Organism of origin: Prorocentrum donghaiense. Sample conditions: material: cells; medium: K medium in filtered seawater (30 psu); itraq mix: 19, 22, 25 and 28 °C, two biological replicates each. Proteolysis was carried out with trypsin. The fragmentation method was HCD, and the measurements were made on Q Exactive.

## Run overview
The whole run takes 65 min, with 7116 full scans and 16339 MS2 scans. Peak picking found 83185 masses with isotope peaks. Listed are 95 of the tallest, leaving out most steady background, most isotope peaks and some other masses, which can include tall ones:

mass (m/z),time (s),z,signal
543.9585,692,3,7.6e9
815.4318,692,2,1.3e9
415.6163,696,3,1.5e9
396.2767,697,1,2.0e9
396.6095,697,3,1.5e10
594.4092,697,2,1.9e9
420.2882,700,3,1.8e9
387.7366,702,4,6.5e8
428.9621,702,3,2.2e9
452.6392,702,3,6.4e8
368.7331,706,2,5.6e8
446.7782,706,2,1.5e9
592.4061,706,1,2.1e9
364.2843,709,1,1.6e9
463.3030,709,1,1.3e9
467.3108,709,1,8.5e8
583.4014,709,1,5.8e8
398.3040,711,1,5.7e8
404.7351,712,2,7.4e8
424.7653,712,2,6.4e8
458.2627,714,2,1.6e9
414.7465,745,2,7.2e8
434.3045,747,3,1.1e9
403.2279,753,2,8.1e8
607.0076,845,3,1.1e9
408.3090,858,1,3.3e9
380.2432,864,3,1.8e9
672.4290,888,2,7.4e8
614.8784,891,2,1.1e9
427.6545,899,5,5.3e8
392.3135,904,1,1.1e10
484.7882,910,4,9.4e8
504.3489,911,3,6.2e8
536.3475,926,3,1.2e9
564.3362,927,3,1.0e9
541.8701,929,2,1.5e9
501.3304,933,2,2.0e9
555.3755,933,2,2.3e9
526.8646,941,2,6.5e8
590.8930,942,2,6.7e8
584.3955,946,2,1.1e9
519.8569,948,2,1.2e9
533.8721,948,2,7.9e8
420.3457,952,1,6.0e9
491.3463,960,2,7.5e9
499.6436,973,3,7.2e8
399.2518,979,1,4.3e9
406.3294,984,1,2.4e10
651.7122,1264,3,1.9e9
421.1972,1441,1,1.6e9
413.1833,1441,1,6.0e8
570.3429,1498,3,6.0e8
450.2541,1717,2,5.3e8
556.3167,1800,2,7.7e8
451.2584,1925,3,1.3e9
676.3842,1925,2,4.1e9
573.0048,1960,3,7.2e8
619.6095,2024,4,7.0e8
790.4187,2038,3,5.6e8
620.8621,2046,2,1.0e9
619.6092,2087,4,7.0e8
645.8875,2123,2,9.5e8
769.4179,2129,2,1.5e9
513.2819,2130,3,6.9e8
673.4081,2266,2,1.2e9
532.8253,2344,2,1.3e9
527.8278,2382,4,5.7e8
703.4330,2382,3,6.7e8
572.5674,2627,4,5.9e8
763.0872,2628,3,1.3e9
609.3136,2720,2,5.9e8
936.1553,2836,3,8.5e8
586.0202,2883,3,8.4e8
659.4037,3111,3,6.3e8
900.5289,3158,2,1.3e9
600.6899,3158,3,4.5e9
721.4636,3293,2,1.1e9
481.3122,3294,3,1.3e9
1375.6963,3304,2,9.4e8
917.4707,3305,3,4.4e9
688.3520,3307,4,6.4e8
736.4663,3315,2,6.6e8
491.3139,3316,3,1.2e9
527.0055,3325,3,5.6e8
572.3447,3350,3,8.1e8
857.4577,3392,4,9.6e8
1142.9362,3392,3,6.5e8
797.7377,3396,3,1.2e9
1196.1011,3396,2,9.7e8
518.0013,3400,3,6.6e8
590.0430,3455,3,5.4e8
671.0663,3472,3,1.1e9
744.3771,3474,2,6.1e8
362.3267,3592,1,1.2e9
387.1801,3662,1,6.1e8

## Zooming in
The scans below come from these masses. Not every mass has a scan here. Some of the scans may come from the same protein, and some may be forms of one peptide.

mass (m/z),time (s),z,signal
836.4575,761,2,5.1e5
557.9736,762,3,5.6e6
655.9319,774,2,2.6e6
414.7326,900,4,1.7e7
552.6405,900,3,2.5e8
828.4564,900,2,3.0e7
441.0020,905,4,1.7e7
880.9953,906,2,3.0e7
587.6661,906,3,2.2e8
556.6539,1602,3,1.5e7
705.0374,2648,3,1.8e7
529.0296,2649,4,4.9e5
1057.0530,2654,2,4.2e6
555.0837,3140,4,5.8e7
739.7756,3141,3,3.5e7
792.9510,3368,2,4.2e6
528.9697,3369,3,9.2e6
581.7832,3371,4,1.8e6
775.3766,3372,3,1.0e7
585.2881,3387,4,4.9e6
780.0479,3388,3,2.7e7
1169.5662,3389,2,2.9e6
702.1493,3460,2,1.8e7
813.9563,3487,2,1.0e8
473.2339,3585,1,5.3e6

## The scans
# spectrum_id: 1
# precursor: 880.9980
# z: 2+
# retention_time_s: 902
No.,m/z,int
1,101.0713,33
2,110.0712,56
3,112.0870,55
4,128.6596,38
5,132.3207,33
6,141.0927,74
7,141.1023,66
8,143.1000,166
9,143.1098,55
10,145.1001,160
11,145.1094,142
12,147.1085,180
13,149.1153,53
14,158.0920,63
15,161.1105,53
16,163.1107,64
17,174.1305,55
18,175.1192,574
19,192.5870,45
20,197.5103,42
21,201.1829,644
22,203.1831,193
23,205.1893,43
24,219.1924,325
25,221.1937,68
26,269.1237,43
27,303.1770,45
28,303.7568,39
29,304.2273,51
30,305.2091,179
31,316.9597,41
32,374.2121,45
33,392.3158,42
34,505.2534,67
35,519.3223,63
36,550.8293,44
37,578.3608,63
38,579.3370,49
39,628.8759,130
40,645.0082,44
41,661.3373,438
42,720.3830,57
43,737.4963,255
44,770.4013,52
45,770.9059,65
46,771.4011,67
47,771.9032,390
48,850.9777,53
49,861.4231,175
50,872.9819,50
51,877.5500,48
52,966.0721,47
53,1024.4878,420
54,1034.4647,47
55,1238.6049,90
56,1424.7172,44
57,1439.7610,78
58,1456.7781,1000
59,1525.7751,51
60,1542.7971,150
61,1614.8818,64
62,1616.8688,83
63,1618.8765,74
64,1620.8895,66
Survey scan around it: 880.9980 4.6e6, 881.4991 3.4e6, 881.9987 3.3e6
First choice: [+304.2054]-K[+304.2054]YAEGVMAQR
Match confidence: secure
Source protein: SWIM-type domain-containing protein (PCOR1329_LOCUS30614, A0ABN9SLI1, Prorocentrum cordatum)
Assignments:
ion	m/z
immonium Q	101.07
immonium R-NH3	112.09
y(1)-NH3	158.09
y(1)	175.12
y(2)	303.18
y(3)	374.21
y(4)	505.25
b(5)^2	579.34
b(6)^2	628.88
y(6)	661.34
y(8)	861.42
y(9)	1024.49

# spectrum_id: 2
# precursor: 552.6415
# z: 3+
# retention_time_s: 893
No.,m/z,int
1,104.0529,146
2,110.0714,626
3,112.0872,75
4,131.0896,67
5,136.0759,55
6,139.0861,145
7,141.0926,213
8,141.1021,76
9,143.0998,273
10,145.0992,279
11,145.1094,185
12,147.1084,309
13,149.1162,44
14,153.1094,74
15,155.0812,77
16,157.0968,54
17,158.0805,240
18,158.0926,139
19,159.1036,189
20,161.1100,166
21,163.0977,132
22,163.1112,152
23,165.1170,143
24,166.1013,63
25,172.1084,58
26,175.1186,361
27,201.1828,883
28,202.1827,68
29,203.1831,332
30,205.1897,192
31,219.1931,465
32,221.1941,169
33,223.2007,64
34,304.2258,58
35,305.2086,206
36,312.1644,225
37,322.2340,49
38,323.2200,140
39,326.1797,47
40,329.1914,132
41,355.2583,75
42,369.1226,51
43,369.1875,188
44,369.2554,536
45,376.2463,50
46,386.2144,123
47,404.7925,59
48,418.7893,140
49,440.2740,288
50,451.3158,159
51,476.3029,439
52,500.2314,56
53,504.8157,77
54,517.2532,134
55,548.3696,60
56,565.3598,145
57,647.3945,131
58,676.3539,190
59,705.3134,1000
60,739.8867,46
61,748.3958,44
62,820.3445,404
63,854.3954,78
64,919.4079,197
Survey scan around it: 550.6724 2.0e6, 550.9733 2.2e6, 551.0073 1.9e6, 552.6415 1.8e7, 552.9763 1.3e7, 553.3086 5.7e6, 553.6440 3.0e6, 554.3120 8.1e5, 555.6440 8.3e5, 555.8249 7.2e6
First choice: [+304.2054]-K[+304.2054]VN[+0.9840]GMMGPGR
Match confidence: secure
Source protein: 60S ribosomal protein L13 (PCOR1329_LOCUS23270, A0ABN9RSD9, Prorocentrum cordatum)
Assignments:
ion	m/z
immonium M	104.05
immonium R-NH3	112.09
y(1)-NH3	158.09
y(1)	175.12
cleaved tag	305.21
y(3)-NH3	312.16
y(3)	329.19
y(4)-NH3	369.19
b(1)^2	369.26
y(4)	386.21
b(2)^2	418.79
b(3)^2	476.30
y(5)-NH3	500.23
b(4)^2	504.82
y(5)	517.25
y(7)	705.31
y(8)	820.34
y(9)	919.41

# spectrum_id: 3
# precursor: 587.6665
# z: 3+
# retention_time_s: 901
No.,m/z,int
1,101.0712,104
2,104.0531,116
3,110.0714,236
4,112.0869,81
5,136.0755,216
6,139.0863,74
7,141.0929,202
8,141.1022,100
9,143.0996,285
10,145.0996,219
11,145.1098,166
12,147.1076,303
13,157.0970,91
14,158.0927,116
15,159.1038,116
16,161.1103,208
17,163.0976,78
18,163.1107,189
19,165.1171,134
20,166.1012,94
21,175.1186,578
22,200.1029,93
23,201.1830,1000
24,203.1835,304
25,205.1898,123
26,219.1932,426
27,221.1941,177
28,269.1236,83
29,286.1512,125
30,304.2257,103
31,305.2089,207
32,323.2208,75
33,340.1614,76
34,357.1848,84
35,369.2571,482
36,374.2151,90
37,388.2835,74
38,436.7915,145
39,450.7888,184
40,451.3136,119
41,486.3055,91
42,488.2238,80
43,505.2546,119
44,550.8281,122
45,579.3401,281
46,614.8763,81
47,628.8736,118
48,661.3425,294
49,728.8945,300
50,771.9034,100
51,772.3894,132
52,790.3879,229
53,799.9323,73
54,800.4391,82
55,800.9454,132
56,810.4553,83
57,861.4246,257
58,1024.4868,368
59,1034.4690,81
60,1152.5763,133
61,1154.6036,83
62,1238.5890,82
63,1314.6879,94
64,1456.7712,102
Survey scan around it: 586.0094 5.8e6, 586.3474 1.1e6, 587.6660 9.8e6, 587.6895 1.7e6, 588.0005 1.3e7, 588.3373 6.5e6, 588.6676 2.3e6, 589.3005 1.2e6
Same neutral mass as scan 1, in a different charge state and at about the same time. The peaks in common include that scan's b(5)^2, b(6)^2, y(1), y(3), y(4), y(6), y(8) and y(9).
First choice: [+304.2054]-K[+304.2054]YAEGVMAQR
Match confidence: secure
Source protein: SWIM-type domain-containing protein (PCOR1329_LOCUS30614, A0ABN9SLI1, Prorocentrum cordatum)
Assignments:
ion	m/z
immonium Q	101.07
immonium M	104.05
immonium R-NH3	112.09
immonium Y	136.08
y(1)-NH3	158.09
y(1)	175.12
y(2)-NH3	286.15
cleaved tag	305.21
y(3)-NH3	357.18
b(1)^2	369.26
y(3)	374.22
b(2)^2	450.79
b(3)^2	486.31
y(4)-NH3	488.22
y(4)	505.25
b(4)^2	550.83
b(5)^2	579.34
b(6)^2	628.87
y(6)	661.34
y(7)	790.39
y(8)	861.42
y(9)	1024.49

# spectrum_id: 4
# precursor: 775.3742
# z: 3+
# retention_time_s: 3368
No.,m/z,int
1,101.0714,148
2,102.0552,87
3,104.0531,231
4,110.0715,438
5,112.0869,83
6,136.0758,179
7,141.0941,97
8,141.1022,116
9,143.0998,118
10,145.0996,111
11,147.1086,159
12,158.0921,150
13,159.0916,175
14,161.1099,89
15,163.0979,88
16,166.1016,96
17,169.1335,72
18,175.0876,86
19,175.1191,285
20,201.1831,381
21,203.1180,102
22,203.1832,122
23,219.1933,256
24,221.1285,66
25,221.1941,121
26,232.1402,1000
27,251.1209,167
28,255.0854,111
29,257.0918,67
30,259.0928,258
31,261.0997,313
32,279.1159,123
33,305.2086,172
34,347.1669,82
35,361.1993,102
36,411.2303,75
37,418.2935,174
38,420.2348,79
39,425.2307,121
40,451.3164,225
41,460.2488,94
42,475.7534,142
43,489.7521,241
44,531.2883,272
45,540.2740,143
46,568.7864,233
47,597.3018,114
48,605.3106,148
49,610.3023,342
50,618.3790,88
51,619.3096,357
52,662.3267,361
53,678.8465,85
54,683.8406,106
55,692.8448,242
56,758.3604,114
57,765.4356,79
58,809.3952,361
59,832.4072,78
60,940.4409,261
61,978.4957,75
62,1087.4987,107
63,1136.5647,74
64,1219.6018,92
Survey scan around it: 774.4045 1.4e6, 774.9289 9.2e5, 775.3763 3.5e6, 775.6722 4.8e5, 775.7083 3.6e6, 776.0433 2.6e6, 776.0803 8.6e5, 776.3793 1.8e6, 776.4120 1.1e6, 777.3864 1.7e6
First choice: [+304.2054]-RMEQETGTFMFMALDGR
Match confidence: secure
Source protein: a variant or close relative of SWIM-type domain-containing protein (PCOR1329_LOCUS30614, A0ABN9SLI1, Prorocentrum cordatum)
Assignments:
ion	m/z
immonium Q	101.07
immonium E	102.06
immonium M	104.05
immonium R-NH3	112.09
y(1)-NH3	158.09
y(1)	175.12
y(2)	232.14
int(FM-CO)	251.12
int(FM)	279.12
y(3)	347.17
b(3)^2	361.20
b(4)^2	425.23
y(4)	460.25
b(5)^2	489.75
y(5)	531.29
b(6)^2	540.27
b(7)^2	568.79
b(8)-H2O^2	610.30
b(8)^2	619.31
y(6)	662.33
b(9)-H2O^2	683.84
b(9)^2	692.84
b(10)^2	758.36
y(7)	809.40
y(8)	940.44
b(5)	978.50
y(9)	1087.50
b(7)	1136.56
b(8)-H2O	1219.60

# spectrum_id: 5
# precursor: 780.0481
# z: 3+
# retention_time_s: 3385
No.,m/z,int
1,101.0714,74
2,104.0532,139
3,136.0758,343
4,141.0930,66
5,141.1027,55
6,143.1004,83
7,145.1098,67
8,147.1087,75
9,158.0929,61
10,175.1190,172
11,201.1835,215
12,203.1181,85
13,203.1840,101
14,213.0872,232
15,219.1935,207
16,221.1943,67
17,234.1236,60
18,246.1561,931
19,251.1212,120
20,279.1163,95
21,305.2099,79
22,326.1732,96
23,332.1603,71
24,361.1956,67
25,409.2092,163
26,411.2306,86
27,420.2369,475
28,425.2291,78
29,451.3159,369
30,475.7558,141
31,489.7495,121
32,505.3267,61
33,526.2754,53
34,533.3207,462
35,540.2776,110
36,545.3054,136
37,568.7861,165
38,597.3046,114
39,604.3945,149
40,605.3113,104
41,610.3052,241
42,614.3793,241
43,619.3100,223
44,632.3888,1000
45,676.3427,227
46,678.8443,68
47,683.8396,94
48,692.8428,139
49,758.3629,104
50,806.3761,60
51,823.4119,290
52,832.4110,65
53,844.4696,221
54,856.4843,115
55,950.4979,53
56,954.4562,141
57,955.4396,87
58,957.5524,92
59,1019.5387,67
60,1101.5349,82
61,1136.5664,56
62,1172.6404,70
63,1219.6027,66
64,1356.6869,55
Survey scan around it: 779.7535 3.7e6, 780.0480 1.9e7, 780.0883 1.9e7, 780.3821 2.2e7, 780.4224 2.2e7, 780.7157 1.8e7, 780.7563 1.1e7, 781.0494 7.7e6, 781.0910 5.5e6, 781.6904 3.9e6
First choice: [+304.2054]-RMEQETGTFMFMALDAR
Match confidence: secure
Source protein: SWIM-type domain-containing protein (PCOR1329_LOCUS30614, A0ABN9SLI1, Prorocentrum cordatum)
Assignments:
ion	m/z
immonium Q	101.07
immonium M	104.05
y(1)-NH3	158.09
y(1)	175.12
y(2)	246.16
cleaved tag	305.21
b(4)^2	425.23
b(5)^2	489.75
b(6)^2	540.28
y(5)	545.31
b(7)^2	568.79
b(8)-H2O^2	610.31
b(8)^2	619.31
y(6)	676.34
b(9)-H2O^2	683.84
b(9)^2	692.84
b(10)^2	758.36
y(7)-NH3	806.38
y(7)	823.41
y(8)	954.46
b(7)	1136.57
b(8)-H2O	1219.60

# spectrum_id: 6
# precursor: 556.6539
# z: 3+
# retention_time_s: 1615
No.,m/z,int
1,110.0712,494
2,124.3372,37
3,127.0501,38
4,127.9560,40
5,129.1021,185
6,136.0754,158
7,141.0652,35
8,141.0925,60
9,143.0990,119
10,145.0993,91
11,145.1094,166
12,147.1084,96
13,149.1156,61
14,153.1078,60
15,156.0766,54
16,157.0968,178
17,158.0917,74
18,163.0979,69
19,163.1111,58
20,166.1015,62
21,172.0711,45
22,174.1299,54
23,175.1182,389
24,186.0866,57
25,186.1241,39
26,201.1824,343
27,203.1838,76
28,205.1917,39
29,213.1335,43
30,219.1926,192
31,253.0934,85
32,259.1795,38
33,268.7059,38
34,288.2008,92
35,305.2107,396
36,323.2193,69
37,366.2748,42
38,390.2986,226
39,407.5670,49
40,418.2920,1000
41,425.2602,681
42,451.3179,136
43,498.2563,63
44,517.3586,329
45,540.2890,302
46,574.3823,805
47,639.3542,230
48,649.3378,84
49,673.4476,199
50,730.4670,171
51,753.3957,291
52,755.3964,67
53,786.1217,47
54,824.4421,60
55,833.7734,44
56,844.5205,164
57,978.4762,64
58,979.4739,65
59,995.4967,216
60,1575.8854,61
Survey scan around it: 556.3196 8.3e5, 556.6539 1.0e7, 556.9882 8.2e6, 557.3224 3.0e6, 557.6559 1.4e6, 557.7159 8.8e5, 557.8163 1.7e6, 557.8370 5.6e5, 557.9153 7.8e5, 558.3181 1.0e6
First choice: [+304.2054]-IVGVGNANVDHIR
Match confidence: secure
Source protein: KHDC4/BBP-like KH-domain type I domain-containing protein (PCOR1329_LOCUS71358, A0ABN9WX13, Prorocentrum cordatum)
Assignments:
ion	m/z
immonium H	110.07
int(VG-CO)	129.10
int(VG)	157.10
y(1)-NH3	158.09
int(GN)	172.07
y(1)	175.12
int(NA)	186.09
y(3)^2	213.13
int(DH)	253.09
y(2)	288.20
cleaved tag	305.21
a(1)	390.30
b(1)	418.29
y(3)	425.26
y(9)^2	498.26
b(2)	517.36
y(4)	540.29
b(3)	574.38
y(5)	639.35
b(4)	673.45
b(5)	730.47
y(6)	753.40
y(7)	824.44
b(6)	844.52
y(9)-NH3	978.48
y(9)-NH3+i	979.47
y(9)	995.50

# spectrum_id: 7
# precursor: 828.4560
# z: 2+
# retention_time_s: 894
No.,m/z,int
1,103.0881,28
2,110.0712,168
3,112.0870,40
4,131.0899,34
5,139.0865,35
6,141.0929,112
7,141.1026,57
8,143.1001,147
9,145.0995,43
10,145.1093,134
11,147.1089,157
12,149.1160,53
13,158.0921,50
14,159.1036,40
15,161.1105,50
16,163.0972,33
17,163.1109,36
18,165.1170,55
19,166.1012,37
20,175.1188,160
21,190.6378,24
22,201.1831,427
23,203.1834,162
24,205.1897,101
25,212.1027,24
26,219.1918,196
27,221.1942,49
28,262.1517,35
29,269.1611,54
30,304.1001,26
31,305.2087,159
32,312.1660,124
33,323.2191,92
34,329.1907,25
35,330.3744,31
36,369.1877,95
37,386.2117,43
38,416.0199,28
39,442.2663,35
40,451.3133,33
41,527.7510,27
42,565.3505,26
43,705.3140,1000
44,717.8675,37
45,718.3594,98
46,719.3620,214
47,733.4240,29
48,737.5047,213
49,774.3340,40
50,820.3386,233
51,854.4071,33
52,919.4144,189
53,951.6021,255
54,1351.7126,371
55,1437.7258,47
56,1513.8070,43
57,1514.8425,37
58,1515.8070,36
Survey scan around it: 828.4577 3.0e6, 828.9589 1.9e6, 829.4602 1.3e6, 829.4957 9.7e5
Same neutral mass as scan 2, in a different charge state and at about the same time. Shared peaks include scan 2's y(1), y(3), y(4), y(7), y(8) and y(9).
First choice: [+304.2054]-K[+304.2054]VN[+0.9840]GMMGPGR
Match confidence: probable
Source protein: 60S ribosomal protein L13 (PCOR1329_LOCUS23270, A0ABN9RSD9, Prorocentrum cordatum)
Assignments:
ion	m/z
immonium R-NH3	112.09
y(1)-NH3	158.09
y(1)	175.12
int(GPG)	212.10
cleaved tag	305.21
y(3)-NH3	312.17
y(3)	329.19
y(4)-NH3	369.19
y(4)	386.21
y(7)	705.31
b(1)	737.50
y(8)	820.34
y(9)	919.41
b(3)	951.60

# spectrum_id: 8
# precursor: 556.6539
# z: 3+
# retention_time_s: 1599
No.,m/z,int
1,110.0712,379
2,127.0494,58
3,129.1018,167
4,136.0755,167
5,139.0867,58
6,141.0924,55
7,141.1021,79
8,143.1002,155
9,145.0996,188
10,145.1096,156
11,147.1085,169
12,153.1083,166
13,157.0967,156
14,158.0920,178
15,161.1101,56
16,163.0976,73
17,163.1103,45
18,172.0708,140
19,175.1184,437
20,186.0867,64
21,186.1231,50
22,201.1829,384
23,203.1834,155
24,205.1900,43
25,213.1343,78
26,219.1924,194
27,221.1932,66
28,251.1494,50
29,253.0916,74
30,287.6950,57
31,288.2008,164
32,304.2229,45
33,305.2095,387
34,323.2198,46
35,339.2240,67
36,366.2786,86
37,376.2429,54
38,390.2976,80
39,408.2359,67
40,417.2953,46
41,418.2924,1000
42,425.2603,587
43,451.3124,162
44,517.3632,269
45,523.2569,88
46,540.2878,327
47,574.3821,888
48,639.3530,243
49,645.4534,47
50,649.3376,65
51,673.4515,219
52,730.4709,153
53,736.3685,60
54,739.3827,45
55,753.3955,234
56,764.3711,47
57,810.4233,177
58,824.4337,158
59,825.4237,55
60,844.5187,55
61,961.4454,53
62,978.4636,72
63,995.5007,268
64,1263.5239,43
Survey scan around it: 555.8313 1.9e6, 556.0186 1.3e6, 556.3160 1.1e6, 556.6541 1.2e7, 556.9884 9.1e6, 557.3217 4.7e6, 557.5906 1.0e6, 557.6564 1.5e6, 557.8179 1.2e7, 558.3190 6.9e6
Same precursor as scan 6 and at about the same time. Shared peaks include that scan's y(2), y(3), y(3)^2, y(4), y(5), y(6), y(7) and y(9).
First choice: [+304.2054]-IVGVGNANVDHIR
Match confidence: secure
Source protein: KHDC4/BBP-like KH-domain type I domain-containing protein (PCOR1329_LOCUS71358, A0ABN9WX13, Prorocentrum cordatum)
Assignments:
ion	m/z
immonium H	110.07
int(VG-CO)	129.10
int(VG)	157.10
y(1)-NH3	158.09
int(GN)	172.07
y(1)	175.12
int(NA)	186.09
y(3)^2	213.13
int(HI)	251.15
int(DH)	253.09
y(2)	288.20
cleaved tag	305.21
a(1)	390.30
y(3)-NH3	408.24
b(1)	418.29
y(3)	425.26
b(2)	517.36
y(4)-NH3	523.26
y(4)	540.29
b(3)	574.38
y(5)	639.35
a(4)	645.45
b(4)	673.45
b(5)	730.47
y(6)-NH3	736.37
y(6)	753.40
y(7)	824.43
b(6)	844.52
y(9)-NH3	978.46
y(9)	995.50

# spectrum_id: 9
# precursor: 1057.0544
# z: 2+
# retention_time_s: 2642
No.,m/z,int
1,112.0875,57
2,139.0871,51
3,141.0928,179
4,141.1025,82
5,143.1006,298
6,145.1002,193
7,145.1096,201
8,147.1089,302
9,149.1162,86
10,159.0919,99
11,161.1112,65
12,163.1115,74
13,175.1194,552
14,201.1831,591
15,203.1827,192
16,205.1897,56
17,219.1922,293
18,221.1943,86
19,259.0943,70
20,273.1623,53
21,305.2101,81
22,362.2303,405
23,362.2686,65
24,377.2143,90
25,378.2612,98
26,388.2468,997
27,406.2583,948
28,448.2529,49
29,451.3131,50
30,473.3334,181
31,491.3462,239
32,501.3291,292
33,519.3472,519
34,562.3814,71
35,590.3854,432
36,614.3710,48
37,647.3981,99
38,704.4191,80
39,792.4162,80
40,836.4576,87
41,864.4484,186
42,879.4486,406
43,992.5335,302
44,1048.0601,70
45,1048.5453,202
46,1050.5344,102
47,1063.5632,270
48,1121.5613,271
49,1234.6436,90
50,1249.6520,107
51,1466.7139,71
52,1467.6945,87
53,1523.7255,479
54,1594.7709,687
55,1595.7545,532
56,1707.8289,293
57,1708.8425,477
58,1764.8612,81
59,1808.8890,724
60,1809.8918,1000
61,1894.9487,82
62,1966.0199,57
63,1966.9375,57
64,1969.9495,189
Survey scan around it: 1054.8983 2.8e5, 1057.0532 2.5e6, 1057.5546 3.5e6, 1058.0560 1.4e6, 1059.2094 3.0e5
First choice: [+304.2054]-TIAGGC[+57.0215]WAISTTAAATTR
Match confidence: secure
Source protein: Ribosomal protein L37a (PCOR1329_LOCUS35544, A0ABN9TIA8, Prorocentrum cordatum)
Assignments:
ion	m/z
immonium R-NH3	112.09
immonium W	159.09
y(1)	175.12
cleaved tag	305.21
y(3)	377.21
a(1)	378.26
b(1)	406.26
y(4)	448.25
a(2)	491.35
b(2)-H2O	501.33
b(2)	519.35
a(3)	562.38
b(3)	590.39
b(4)	647.40
b(5)	704.42
y(8)	792.42
a(6)	836.46
b(6)	864.45
y(9)	879.45
y(10)	992.53
parent-H2O^2	1048.06
parent-NH3^2	1048.55
b(7)	1050.53
y(11)	1063.56
b(8)	1121.56
b(9)	1234.64
y(12)	1249.65
y(14)	1466.71
y(15)	1523.73
y(16)	1594.77
y(17)	1707.83
y(17)+i	1708.84

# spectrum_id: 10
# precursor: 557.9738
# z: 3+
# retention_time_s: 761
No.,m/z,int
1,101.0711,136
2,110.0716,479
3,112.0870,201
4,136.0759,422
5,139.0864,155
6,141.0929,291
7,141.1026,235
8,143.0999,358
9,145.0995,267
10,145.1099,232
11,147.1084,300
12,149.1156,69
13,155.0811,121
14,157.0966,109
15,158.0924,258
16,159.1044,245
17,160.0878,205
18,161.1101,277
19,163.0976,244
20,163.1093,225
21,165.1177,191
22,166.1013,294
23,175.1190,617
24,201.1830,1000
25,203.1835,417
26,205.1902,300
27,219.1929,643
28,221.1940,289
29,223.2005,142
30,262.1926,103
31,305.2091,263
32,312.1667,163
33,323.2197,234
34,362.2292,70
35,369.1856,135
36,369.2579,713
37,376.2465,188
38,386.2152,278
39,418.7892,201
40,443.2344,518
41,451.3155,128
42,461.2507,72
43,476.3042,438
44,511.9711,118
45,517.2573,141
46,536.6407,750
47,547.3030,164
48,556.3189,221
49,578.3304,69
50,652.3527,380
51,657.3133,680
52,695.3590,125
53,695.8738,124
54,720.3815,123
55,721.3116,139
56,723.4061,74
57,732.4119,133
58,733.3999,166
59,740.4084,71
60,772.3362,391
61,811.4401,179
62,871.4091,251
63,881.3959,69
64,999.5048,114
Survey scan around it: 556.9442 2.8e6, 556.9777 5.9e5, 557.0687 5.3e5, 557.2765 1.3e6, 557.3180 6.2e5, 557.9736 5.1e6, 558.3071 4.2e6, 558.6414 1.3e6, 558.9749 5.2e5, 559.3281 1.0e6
Compared with scan 2, the neutral mass is about 16.00 Da heavier. Shared peaks include that scan's b(1)^2, b(2)^2, b(3)^2, y(1), y(4) and y(5). Shifted by that mass: scan 2's y(7) to 721.31.
First choice: [+304.2054]-K[+304.2054]VN[+0.9840]GM[+15.9949]MGPGR
Match confidence: probable
Source protein: 60S ribosomal protein L13 (PCOR1329_LOCUS23270, A0ABN9RSD9, Prorocentrum cordatum)
Assignments:
ion	m/z
immonium R-NH3	112.09
y(1)-NH3	158.09
y(1)	175.12
cleaved tag	305.21
y(3)-NH3	312.17
y(4)-NH3	369.19
b(1)^2	369.26
y(4)	386.22
b(2)^2	418.79
b(3)^2	476.30
y(5)	517.26
parent-CH4SO^3	536.64
b(5)^2	578.33
y(7)-CH4SO	657.31
y(7)	721.31
b(9)-H2O^2	740.41
y(8)-CH4SO	772.34
y(9)-CH4SO	871.41

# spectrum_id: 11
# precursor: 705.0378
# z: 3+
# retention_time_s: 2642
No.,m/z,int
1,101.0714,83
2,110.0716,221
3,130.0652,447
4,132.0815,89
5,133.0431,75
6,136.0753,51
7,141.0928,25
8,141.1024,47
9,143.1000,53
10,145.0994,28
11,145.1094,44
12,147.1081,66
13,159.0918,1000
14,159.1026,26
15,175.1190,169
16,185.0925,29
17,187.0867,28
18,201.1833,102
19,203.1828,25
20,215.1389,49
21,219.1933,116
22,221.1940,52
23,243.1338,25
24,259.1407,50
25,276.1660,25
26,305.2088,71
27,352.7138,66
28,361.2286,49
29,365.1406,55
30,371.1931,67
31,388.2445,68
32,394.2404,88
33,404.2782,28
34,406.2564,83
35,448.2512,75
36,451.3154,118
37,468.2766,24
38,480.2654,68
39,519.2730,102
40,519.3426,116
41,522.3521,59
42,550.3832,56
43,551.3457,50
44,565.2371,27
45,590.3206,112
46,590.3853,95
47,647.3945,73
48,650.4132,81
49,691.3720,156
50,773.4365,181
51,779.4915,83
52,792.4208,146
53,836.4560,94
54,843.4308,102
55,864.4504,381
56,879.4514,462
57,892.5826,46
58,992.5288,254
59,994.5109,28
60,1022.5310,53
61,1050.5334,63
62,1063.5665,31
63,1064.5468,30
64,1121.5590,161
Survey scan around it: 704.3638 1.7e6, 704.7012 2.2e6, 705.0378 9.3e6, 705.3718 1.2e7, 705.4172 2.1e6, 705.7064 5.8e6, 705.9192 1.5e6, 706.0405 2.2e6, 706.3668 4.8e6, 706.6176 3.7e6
Same neutral mass as scan 9, at another charge and at about the same time. Recurring here: that scan's b(7), b(8), y(1), y(4), y(8), y(9), y(10) and y(11).
First choice: [+304.2054]-TIAGGC[+57.0215]WAISTTAAATTR
Match confidence: secure
Source protein: Ribosomal protein L37a (PCOR1329_LOCUS35544, A0ABN9TIA8, Prorocentrum cordatum)
Assignments:
ion	m/z
immonium C(cam)	133.04
immonium W	159.09
y(1)	175.12
y(2)-NH3	259.14
y(2)	276.17
b(1)	406.26
y(4)	448.25
b(2)	519.34
y(6)	590.32
b(3)	590.39
b(4)	647.39
y(7)	691.37
y(8)	792.42
a(6)	836.46
b(6)	864.45
y(9)	879.45
y(10)	992.53
a(7)	1022.53
b(7)	1050.53
y(11)	1063.57
b(8)	1121.56

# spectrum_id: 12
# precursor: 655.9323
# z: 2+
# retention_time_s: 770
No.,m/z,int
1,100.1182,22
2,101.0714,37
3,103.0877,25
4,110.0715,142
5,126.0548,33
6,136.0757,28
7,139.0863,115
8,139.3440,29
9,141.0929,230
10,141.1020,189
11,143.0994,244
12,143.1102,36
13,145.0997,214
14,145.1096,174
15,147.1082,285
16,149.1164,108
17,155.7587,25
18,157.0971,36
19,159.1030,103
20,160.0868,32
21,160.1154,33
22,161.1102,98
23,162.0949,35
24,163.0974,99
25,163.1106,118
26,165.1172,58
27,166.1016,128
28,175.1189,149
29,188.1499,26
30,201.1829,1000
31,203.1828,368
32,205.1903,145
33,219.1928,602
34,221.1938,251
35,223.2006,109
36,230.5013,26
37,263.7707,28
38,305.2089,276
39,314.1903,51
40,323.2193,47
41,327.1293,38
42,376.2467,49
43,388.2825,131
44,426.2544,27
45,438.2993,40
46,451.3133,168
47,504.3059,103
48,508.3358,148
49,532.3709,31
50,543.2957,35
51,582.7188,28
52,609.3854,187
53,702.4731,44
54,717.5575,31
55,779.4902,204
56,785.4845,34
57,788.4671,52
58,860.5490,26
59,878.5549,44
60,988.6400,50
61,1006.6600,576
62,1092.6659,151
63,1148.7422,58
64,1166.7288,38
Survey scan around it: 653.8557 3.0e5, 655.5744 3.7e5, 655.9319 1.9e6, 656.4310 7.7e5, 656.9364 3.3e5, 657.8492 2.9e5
First choice: K[+304.2054]VGITGK[+304.2054]
Match confidence: uncertain
Competing matches: [+304.2054]-KVGITGK[+304.2054] - outside chance
Source protein: Ribosomal protein L37a (PCOR1329_LOCUS35544, A0ABN9TIA8, Prorocentrum cordatum), if the peptide is right
Assignments (top candidate):
ion	m/z
cleaved tag	305.21
y(1)	451.31
y(2)	508.34
b(2)	532.37
y(3)	609.39
b(4)	702.47
y(5)	779.49
b(6)	860.55
y(6)	878.55

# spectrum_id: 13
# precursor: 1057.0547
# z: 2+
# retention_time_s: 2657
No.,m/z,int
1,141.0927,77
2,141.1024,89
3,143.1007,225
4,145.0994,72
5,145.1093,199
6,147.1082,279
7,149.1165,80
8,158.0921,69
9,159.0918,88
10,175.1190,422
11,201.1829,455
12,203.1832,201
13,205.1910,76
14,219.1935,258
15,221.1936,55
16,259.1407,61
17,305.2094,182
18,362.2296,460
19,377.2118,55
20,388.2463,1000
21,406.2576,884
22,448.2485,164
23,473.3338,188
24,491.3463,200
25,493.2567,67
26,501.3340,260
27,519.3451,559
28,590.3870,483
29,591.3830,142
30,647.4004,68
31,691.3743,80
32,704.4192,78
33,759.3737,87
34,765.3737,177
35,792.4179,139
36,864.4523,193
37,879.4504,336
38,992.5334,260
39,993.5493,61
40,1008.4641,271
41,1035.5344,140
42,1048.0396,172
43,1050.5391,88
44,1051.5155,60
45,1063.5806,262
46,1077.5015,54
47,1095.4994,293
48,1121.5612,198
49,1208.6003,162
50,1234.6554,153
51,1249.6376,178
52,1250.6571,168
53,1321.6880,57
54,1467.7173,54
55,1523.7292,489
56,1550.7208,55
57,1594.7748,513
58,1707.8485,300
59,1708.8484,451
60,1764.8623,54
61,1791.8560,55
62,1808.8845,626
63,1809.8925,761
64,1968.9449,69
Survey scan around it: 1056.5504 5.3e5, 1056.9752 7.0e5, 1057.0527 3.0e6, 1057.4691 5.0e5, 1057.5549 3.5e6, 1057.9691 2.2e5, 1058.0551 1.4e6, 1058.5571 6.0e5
Same precursor as scan 9 and at about the same time. The peaks in common include scan 9's y(8), y(9), y(10), y(11), y(12), y(15), y(16) and y(17).
First choice: [+304.2054]-TIAGGC[+57.0215]WAISTTAAATTR
Match confidence: secure
Source protein: Ribosomal protein L37a (PCOR1329_LOCUS35544, A0ABN9TIA8, Prorocentrum cordatum)
Assignments:
ion	m/z
y(1)-NH3	158.09
immonium W	159.09
y(1)	175.12
y(2)-NH3	259.14
cleaved tag	305.21
y(3)	377.21
b(1)	406.26
y(4)	448.25
a(2)	491.35
b(2)-H2O	501.33
b(2)	519.35
b(3)	590.39
b(4)	647.40
y(7)	691.37
b(5)	704.42
y(8)	792.42
b(6)	864.45
y(9)	879.45
y(10)	992.53
parent-H2O^2	1048.04
b(7)	1050.54
y(11)	1063.58
b(8)	1121.56
b(9)	1234.66
y(12)	1249.64
b(10)	1321.69
y(15)	1523.73
y(16)	1594.77
y(17)	1707.85
y(17)+i	1708.85

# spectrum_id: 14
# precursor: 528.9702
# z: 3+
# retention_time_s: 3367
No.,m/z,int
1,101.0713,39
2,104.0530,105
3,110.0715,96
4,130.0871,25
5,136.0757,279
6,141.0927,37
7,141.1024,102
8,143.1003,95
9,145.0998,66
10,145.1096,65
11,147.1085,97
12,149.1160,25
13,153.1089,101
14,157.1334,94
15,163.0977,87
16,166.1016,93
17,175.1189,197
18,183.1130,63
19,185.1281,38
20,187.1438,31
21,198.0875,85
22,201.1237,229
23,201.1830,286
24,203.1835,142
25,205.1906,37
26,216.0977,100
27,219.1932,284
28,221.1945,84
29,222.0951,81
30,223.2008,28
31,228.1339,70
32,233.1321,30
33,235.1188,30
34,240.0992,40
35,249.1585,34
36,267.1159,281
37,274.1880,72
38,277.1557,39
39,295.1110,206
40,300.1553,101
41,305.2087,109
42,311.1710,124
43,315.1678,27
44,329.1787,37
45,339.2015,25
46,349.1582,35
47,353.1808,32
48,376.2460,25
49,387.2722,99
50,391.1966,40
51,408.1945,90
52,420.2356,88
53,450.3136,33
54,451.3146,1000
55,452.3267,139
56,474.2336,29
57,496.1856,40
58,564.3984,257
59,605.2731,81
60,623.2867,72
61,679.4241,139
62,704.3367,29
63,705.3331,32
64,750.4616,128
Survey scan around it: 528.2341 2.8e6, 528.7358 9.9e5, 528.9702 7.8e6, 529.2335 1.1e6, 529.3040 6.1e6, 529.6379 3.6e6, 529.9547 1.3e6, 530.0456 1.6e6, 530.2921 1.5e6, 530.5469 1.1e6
First choice: MYLNTVLADIK[+304.2054]
Match confidence: secure
Source protein: Uncharacterized protein (PCOR1329_LOCUS53343, A0ABN9V2C1, Prorocentrum cordatum)
Assignments:
ion	m/z
immonium M	104.05
immonium Y	136.08
int(LA-CO)	157.13
int(TV-H2O)	183.11
int(LA)	185.13
int(NT-H2O)	198.09
int(TV)	201.12
int(NT)	216.10
int(LN)	228.13
a(2)	267.12
y(2)-NH3^2	274.19
b(2)	295.11
int(LAD)	300.16
cleaved tag	305.21
int(LNT-H2O)	311.17
int(LNT)	329.18
int(YLN)	391.20
b(3)	408.19
y(1)	451.31
y(2)	564.40
b(5)-H2O	605.27
b(5)	623.29
y(3)	679.42
b(6)-H2O	704.34
y(4)	750.46

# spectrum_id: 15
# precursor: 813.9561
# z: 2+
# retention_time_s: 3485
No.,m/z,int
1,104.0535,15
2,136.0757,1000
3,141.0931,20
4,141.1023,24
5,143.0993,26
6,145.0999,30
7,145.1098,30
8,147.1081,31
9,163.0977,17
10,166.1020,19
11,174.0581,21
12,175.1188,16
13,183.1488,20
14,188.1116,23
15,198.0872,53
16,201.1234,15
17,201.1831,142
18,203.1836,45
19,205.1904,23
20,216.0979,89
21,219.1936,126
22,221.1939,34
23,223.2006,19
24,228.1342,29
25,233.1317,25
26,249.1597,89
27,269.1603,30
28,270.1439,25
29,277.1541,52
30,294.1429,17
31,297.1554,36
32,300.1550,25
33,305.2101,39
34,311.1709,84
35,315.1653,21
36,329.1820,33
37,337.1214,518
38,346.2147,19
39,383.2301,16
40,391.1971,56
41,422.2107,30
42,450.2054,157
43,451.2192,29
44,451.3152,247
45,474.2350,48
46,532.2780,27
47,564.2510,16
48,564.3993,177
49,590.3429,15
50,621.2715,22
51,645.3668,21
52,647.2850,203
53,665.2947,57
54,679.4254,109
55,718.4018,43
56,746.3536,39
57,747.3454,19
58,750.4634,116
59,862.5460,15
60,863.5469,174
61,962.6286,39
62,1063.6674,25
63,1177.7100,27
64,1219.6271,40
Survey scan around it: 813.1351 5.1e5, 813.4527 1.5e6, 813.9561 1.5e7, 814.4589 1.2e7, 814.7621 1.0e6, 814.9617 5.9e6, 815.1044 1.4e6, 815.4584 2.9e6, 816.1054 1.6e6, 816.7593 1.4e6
Against scan 14, the neutral mass is about 42.01 Da heavier. Recurring here: scan 14's y(1), y(2), y(3) and y(4). Moved by the same mass: that scan's b(2) to 337.12, b(3) to 450.21, b(5) to 665.29.
First choice: [+42.0106]-MYLNTVLADIK[+304.2054]
Match confidence: secure
Source protein: Uncharacterized protein (PCOR1329_LOCUS53343, A0ABN9V2C1, Prorocentrum cordatum)
Assignments:
ion	m/z
immonium M	104.05
immonium Y	136.08
b(1)	174.06
int(NT-H2O)	198.09
int(TV)	201.12
int(NT)	216.10
int(LN)	228.13
int(YL-CO)	249.16
int(YL)	277.15
int(NTV-H2O)	297.16
int(LAD)	300.16
cleaved tag	305.21
int(LNT-H2O)	311.17
int(NTV)	315.17
int(LNT)	329.18
b(2)	337.12
int(YLN)	391.20
a(3)	422.21
b(3)	450.21
y(1)	451.32
b(4)	564.25
y(2)	564.40
b(5)-H2O	647.29
b(5)	665.29
y(3)	679.43
b(6)-H2O	746.35
b(6)-NH3	747.35
y(4)	750.46
y(5)	863.55
y(6)	962.63
y(7)	1063.67
y(8)	1177.71

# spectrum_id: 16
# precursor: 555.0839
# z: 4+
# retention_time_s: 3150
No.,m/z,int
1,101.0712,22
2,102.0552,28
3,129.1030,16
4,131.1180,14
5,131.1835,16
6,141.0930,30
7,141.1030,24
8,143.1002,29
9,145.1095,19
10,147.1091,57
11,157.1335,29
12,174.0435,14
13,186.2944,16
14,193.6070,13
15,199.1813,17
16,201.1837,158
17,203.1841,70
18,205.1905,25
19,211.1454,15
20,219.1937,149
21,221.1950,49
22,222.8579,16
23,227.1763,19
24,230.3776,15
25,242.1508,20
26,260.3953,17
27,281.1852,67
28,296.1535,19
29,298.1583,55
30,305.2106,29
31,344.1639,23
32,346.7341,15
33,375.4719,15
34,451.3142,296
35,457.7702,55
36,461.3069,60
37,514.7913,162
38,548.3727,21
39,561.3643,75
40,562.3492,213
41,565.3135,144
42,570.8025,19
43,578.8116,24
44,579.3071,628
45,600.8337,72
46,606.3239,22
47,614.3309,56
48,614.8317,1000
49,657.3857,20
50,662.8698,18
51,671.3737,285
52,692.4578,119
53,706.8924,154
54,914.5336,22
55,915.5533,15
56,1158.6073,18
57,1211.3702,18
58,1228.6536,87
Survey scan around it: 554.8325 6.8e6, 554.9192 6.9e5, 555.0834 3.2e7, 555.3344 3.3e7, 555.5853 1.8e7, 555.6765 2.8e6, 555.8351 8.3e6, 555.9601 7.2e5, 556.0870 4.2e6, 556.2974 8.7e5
First choice: [+304.2054]-LAPGGGEAAEALAPRVK[+304.2054] via the M+2 peak
Match confidence: uncertain
Source protein: SWIM-type domain-containing protein (PCOR1329_LOCUS30614, A0ABN9SLI1, Prorocentrum cordatum), if the peptide is right
Assignments:
ion	m/z
immonium E	102.06
cleaved tag	305.21
y(1)	451.31
b(11)	1228.65

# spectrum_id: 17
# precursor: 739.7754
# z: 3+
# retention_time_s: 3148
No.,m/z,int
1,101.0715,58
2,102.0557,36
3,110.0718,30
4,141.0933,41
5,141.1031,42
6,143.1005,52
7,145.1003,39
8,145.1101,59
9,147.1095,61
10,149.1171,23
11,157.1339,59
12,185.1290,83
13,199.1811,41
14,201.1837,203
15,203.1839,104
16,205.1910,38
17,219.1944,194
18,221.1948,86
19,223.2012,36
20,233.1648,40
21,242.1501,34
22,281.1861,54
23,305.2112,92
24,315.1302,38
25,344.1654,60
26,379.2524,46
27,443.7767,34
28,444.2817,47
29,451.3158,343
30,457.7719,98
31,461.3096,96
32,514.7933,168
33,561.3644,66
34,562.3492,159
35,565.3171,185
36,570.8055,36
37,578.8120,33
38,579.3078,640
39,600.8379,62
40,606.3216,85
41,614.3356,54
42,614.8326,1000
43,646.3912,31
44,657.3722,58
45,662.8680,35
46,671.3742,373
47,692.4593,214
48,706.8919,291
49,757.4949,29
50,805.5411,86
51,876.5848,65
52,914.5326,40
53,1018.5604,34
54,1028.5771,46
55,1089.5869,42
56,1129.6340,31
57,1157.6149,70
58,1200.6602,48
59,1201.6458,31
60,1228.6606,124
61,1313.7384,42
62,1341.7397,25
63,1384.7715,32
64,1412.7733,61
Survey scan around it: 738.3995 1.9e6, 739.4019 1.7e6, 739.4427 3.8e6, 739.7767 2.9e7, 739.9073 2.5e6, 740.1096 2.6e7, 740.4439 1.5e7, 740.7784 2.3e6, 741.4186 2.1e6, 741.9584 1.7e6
First choice: [+304.2054]-LAPGGGEAAEALAPRVK[+304.2054] via the M+2 peak
Match confidence: favoured
Source protein: SWIM-type domain-containing protein (PCOR1329_LOCUS30614, A0ABN9SLI1, Prorocentrum cordatum), if the peptide is right
Assignments:
ion	m/z
immonium E	102.06
y(1)	451.32
b(9)	1028.58
b(10)	1157.61
a(11)	1200.66
b(11)	1228.66
a(12)	1313.74
b(12)	1341.74
a(13)	1384.77
b(13)	1412.77

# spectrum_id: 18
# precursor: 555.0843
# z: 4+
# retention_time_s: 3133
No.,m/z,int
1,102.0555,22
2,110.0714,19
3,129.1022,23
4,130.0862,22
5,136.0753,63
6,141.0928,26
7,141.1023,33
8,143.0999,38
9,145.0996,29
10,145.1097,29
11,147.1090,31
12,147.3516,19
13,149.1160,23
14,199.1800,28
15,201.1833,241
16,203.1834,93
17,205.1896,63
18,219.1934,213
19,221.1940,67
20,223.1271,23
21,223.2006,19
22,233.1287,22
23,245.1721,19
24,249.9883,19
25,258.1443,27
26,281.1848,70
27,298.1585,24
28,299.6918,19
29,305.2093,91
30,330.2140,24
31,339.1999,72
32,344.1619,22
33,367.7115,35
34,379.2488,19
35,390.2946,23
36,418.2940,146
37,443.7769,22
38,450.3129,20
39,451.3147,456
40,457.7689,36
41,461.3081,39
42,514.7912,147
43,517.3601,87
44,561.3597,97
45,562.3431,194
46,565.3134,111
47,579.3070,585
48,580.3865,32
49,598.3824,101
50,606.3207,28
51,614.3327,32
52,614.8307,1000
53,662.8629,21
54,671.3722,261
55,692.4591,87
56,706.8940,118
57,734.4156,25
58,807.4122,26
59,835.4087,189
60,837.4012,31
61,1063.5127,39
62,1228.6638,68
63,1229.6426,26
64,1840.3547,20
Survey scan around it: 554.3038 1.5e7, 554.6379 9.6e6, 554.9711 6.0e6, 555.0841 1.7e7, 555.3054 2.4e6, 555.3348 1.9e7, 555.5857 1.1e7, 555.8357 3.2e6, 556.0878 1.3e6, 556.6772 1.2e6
First choice: [+304.2054]-LAPGGGEAAEALAPRVK[+304.2054] via the M+2 peak
Match confidence: uncertain
Source protein: SWIM-type domain-containing protein (PCOR1329_LOCUS30614, A0ABN9SLI1, Prorocentrum cordatum), if the peptide is right
Assignments:
ion	m/z
immonium E	102.06
a(1)	390.29
b(1)	418.29
y(1)	451.31
b(11)	1228.66

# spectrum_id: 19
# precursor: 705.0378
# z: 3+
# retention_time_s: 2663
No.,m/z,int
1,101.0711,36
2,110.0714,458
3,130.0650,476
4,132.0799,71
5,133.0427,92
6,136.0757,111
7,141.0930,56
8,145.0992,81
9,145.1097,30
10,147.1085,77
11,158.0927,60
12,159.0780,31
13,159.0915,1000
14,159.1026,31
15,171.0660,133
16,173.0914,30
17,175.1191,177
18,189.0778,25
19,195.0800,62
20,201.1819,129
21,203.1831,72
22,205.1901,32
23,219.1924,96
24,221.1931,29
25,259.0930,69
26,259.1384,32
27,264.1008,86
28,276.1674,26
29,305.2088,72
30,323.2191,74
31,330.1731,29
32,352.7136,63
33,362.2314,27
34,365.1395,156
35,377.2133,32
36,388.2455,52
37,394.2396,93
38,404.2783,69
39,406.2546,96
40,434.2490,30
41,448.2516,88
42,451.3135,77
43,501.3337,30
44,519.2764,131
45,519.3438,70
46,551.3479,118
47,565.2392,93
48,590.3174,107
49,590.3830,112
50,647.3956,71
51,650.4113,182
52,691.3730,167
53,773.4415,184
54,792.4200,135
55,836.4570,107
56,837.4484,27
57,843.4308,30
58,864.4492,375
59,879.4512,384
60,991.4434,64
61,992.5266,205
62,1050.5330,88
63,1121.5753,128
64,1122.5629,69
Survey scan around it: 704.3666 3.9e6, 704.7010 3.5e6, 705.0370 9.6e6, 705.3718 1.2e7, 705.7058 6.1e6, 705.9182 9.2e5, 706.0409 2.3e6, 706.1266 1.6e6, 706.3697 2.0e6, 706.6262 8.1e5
The same precursor as scan 11 and at about the same time. Recurring here: that scan's y(1), y(2), y(4), y(6), y(7), y(8), y(9) and y(10).
First choice: [+304.2054]-TIAGGC[+57.0215]WAISTTAAATTR
Match confidence: secure
Source protein: Ribosomal protein L37a (PCOR1329_LOCUS35544, A0ABN9TIA8, Prorocentrum cordatum)
Assignments:
ion	m/z
immonium C(cam)	133.04
y(1)-NH3	158.09
immonium W	159.09
int(TA)	173.09
y(1)	175.12
y(2)-NH3	259.14
y(2)	276.17
y(3)	377.21
b(1)	406.25
y(4)	448.25
b(2)-H2O	501.33
b(2)	519.34
y(6)	590.32
b(3)	590.38
b(4)	647.40
y(7)	691.37
y(8)	792.42
a(6)	836.46
b(6)	864.45
y(9)	879.45
y(10)	992.53
b(7)	1050.53
b(8)	1121.58

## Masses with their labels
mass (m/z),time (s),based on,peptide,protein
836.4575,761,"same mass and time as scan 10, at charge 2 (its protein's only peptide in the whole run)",[+304.2054]-K[+304.2054]VN[+0.9840]GM[+15.9949]MGPGR,60S ribosomal protein L13 (A0ABN9RSD9) (rests on one peptide)
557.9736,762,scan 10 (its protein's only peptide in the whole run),[+304.2054]-K[+304.2054]VN[+0.9840]GM[+15.9949]MGPGR,60S ribosomal protein L13 (A0ABN9RSD9) (rests on one peptide)
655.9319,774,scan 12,K[+304.2054]VGITGK[+304.2054] (uncertain),"Ribosomal protein L37a (A0ABN9TIA8), if the peptide is right"
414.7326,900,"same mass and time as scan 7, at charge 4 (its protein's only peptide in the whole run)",[+304.2054]-K[+304.2054]VN[+0.9840]GMMGPGR,60S ribosomal protein L13 (A0ABN9RSD9) (rests on one peptide)
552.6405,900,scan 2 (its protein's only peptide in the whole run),[+304.2054]-K[+304.2054]VN[+0.9840]GMMGPGR,60S ribosomal protein L13 (A0ABN9RSD9) (rests on one peptide)
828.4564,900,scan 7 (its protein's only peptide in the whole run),[+304.2054]-K[+304.2054]VN[+0.9840]GMMGPGR,60S ribosomal protein L13 (A0ABN9RSD9) (rests on one peptide)
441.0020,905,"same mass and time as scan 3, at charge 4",[+304.2054]-K[+304.2054]YAEGVMAQR,SWIM-type domain-containing protein (A0ABN9SLI1)
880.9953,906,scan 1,[+304.2054]-K[+304.2054]YAEGVMAQR,SWIM-type domain-containing protein (A0ABN9SLI1)
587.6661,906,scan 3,[+304.2054]-K[+304.2054]YAEGVMAQR,SWIM-type domain-containing protein (A0ABN9SLI1)
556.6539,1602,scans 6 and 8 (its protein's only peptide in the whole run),[+304.2054]-IVGVGNANVDHIR,KHDC4/BBP-like KH-domain type I domain-containing protein (A0ABN9WX13) (rests on one peptide)
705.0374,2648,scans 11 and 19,[+304.2054]-TIAGGC[+57.0215]WAISTTAAATTR,Ribosomal protein L37a (A0ABN9TIA8)
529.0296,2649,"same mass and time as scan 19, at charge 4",[+304.2054]-TIAGGC[+57.0215]WAISTTAAATTR,Ribosomal protein L37a (A0ABN9TIA8)
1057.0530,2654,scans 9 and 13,[+304.2054]-TIAGGC[+57.0215]WAISTTAAATTR,Ribosomal protein L37a (A0ABN9TIA8)
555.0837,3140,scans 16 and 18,[+304.2054]-LAPGGGEAAEALAPRVK[+304.2054] via the M+2 peak (only a guess),"SWIM-type domain-containing protein (A0ABN9SLI1), if the peptide is right"
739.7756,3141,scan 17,[+304.2054]-LAPGGGEAAEALAPRVK[+304.2054] via the M+2 peak (uncertain),"SWIM-type domain-containing protein (A0ABN9SLI1), if the peptide is right"
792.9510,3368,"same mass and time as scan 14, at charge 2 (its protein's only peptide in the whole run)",MYLNTVLADIK[+304.2054],Uncharacterized protein (A0ABN9V2C1) (rests on one peptide)
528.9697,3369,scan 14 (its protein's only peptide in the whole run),MYLNTVLADIK[+304.2054],Uncharacterized protein (A0ABN9V2C1) (rests on one peptide)
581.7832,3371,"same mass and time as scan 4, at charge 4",[+304.2054]-RMEQETGTFMFMALDGR,a variant or close relative of SWIM-type domain-containing protein (A0ABN9SLI1)
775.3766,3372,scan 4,[+304.2054]-RMEQETGTFMFMALDGR,a variant or close relative of SWIM-type domain-containing protein (A0ABN9SLI1)
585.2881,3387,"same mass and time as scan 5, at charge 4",[+304.2054]-RMEQETGTFMFMALDAR,SWIM-type domain-containing protein (A0ABN9SLI1)
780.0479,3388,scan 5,[+304.2054]-RMEQETGTFMFMALDAR,SWIM-type domain-containing protein (A0ABN9SLI1)
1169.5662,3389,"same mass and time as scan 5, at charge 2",[+304.2054]-RMEQETGTFMFMALDAR,SWIM-type domain-containing protein (A0ABN9SLI1)
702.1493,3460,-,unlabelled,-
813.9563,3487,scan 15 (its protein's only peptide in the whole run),[+42.0106]-MYLNTVLADIK[+304.2054],Uncharacterized protein (A0ABN9V2C1) (rests on one peptide)
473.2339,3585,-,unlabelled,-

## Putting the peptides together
- Scans 1, 3, 4 and 5: 3 peptides of SWIM-type domain-containing protein (PCOR1329_LOCUS30614, A0ABN9SLI1, Prorocentrum cordatum) or of its close relatives. Scans 16, 17 and 18 may belong here too.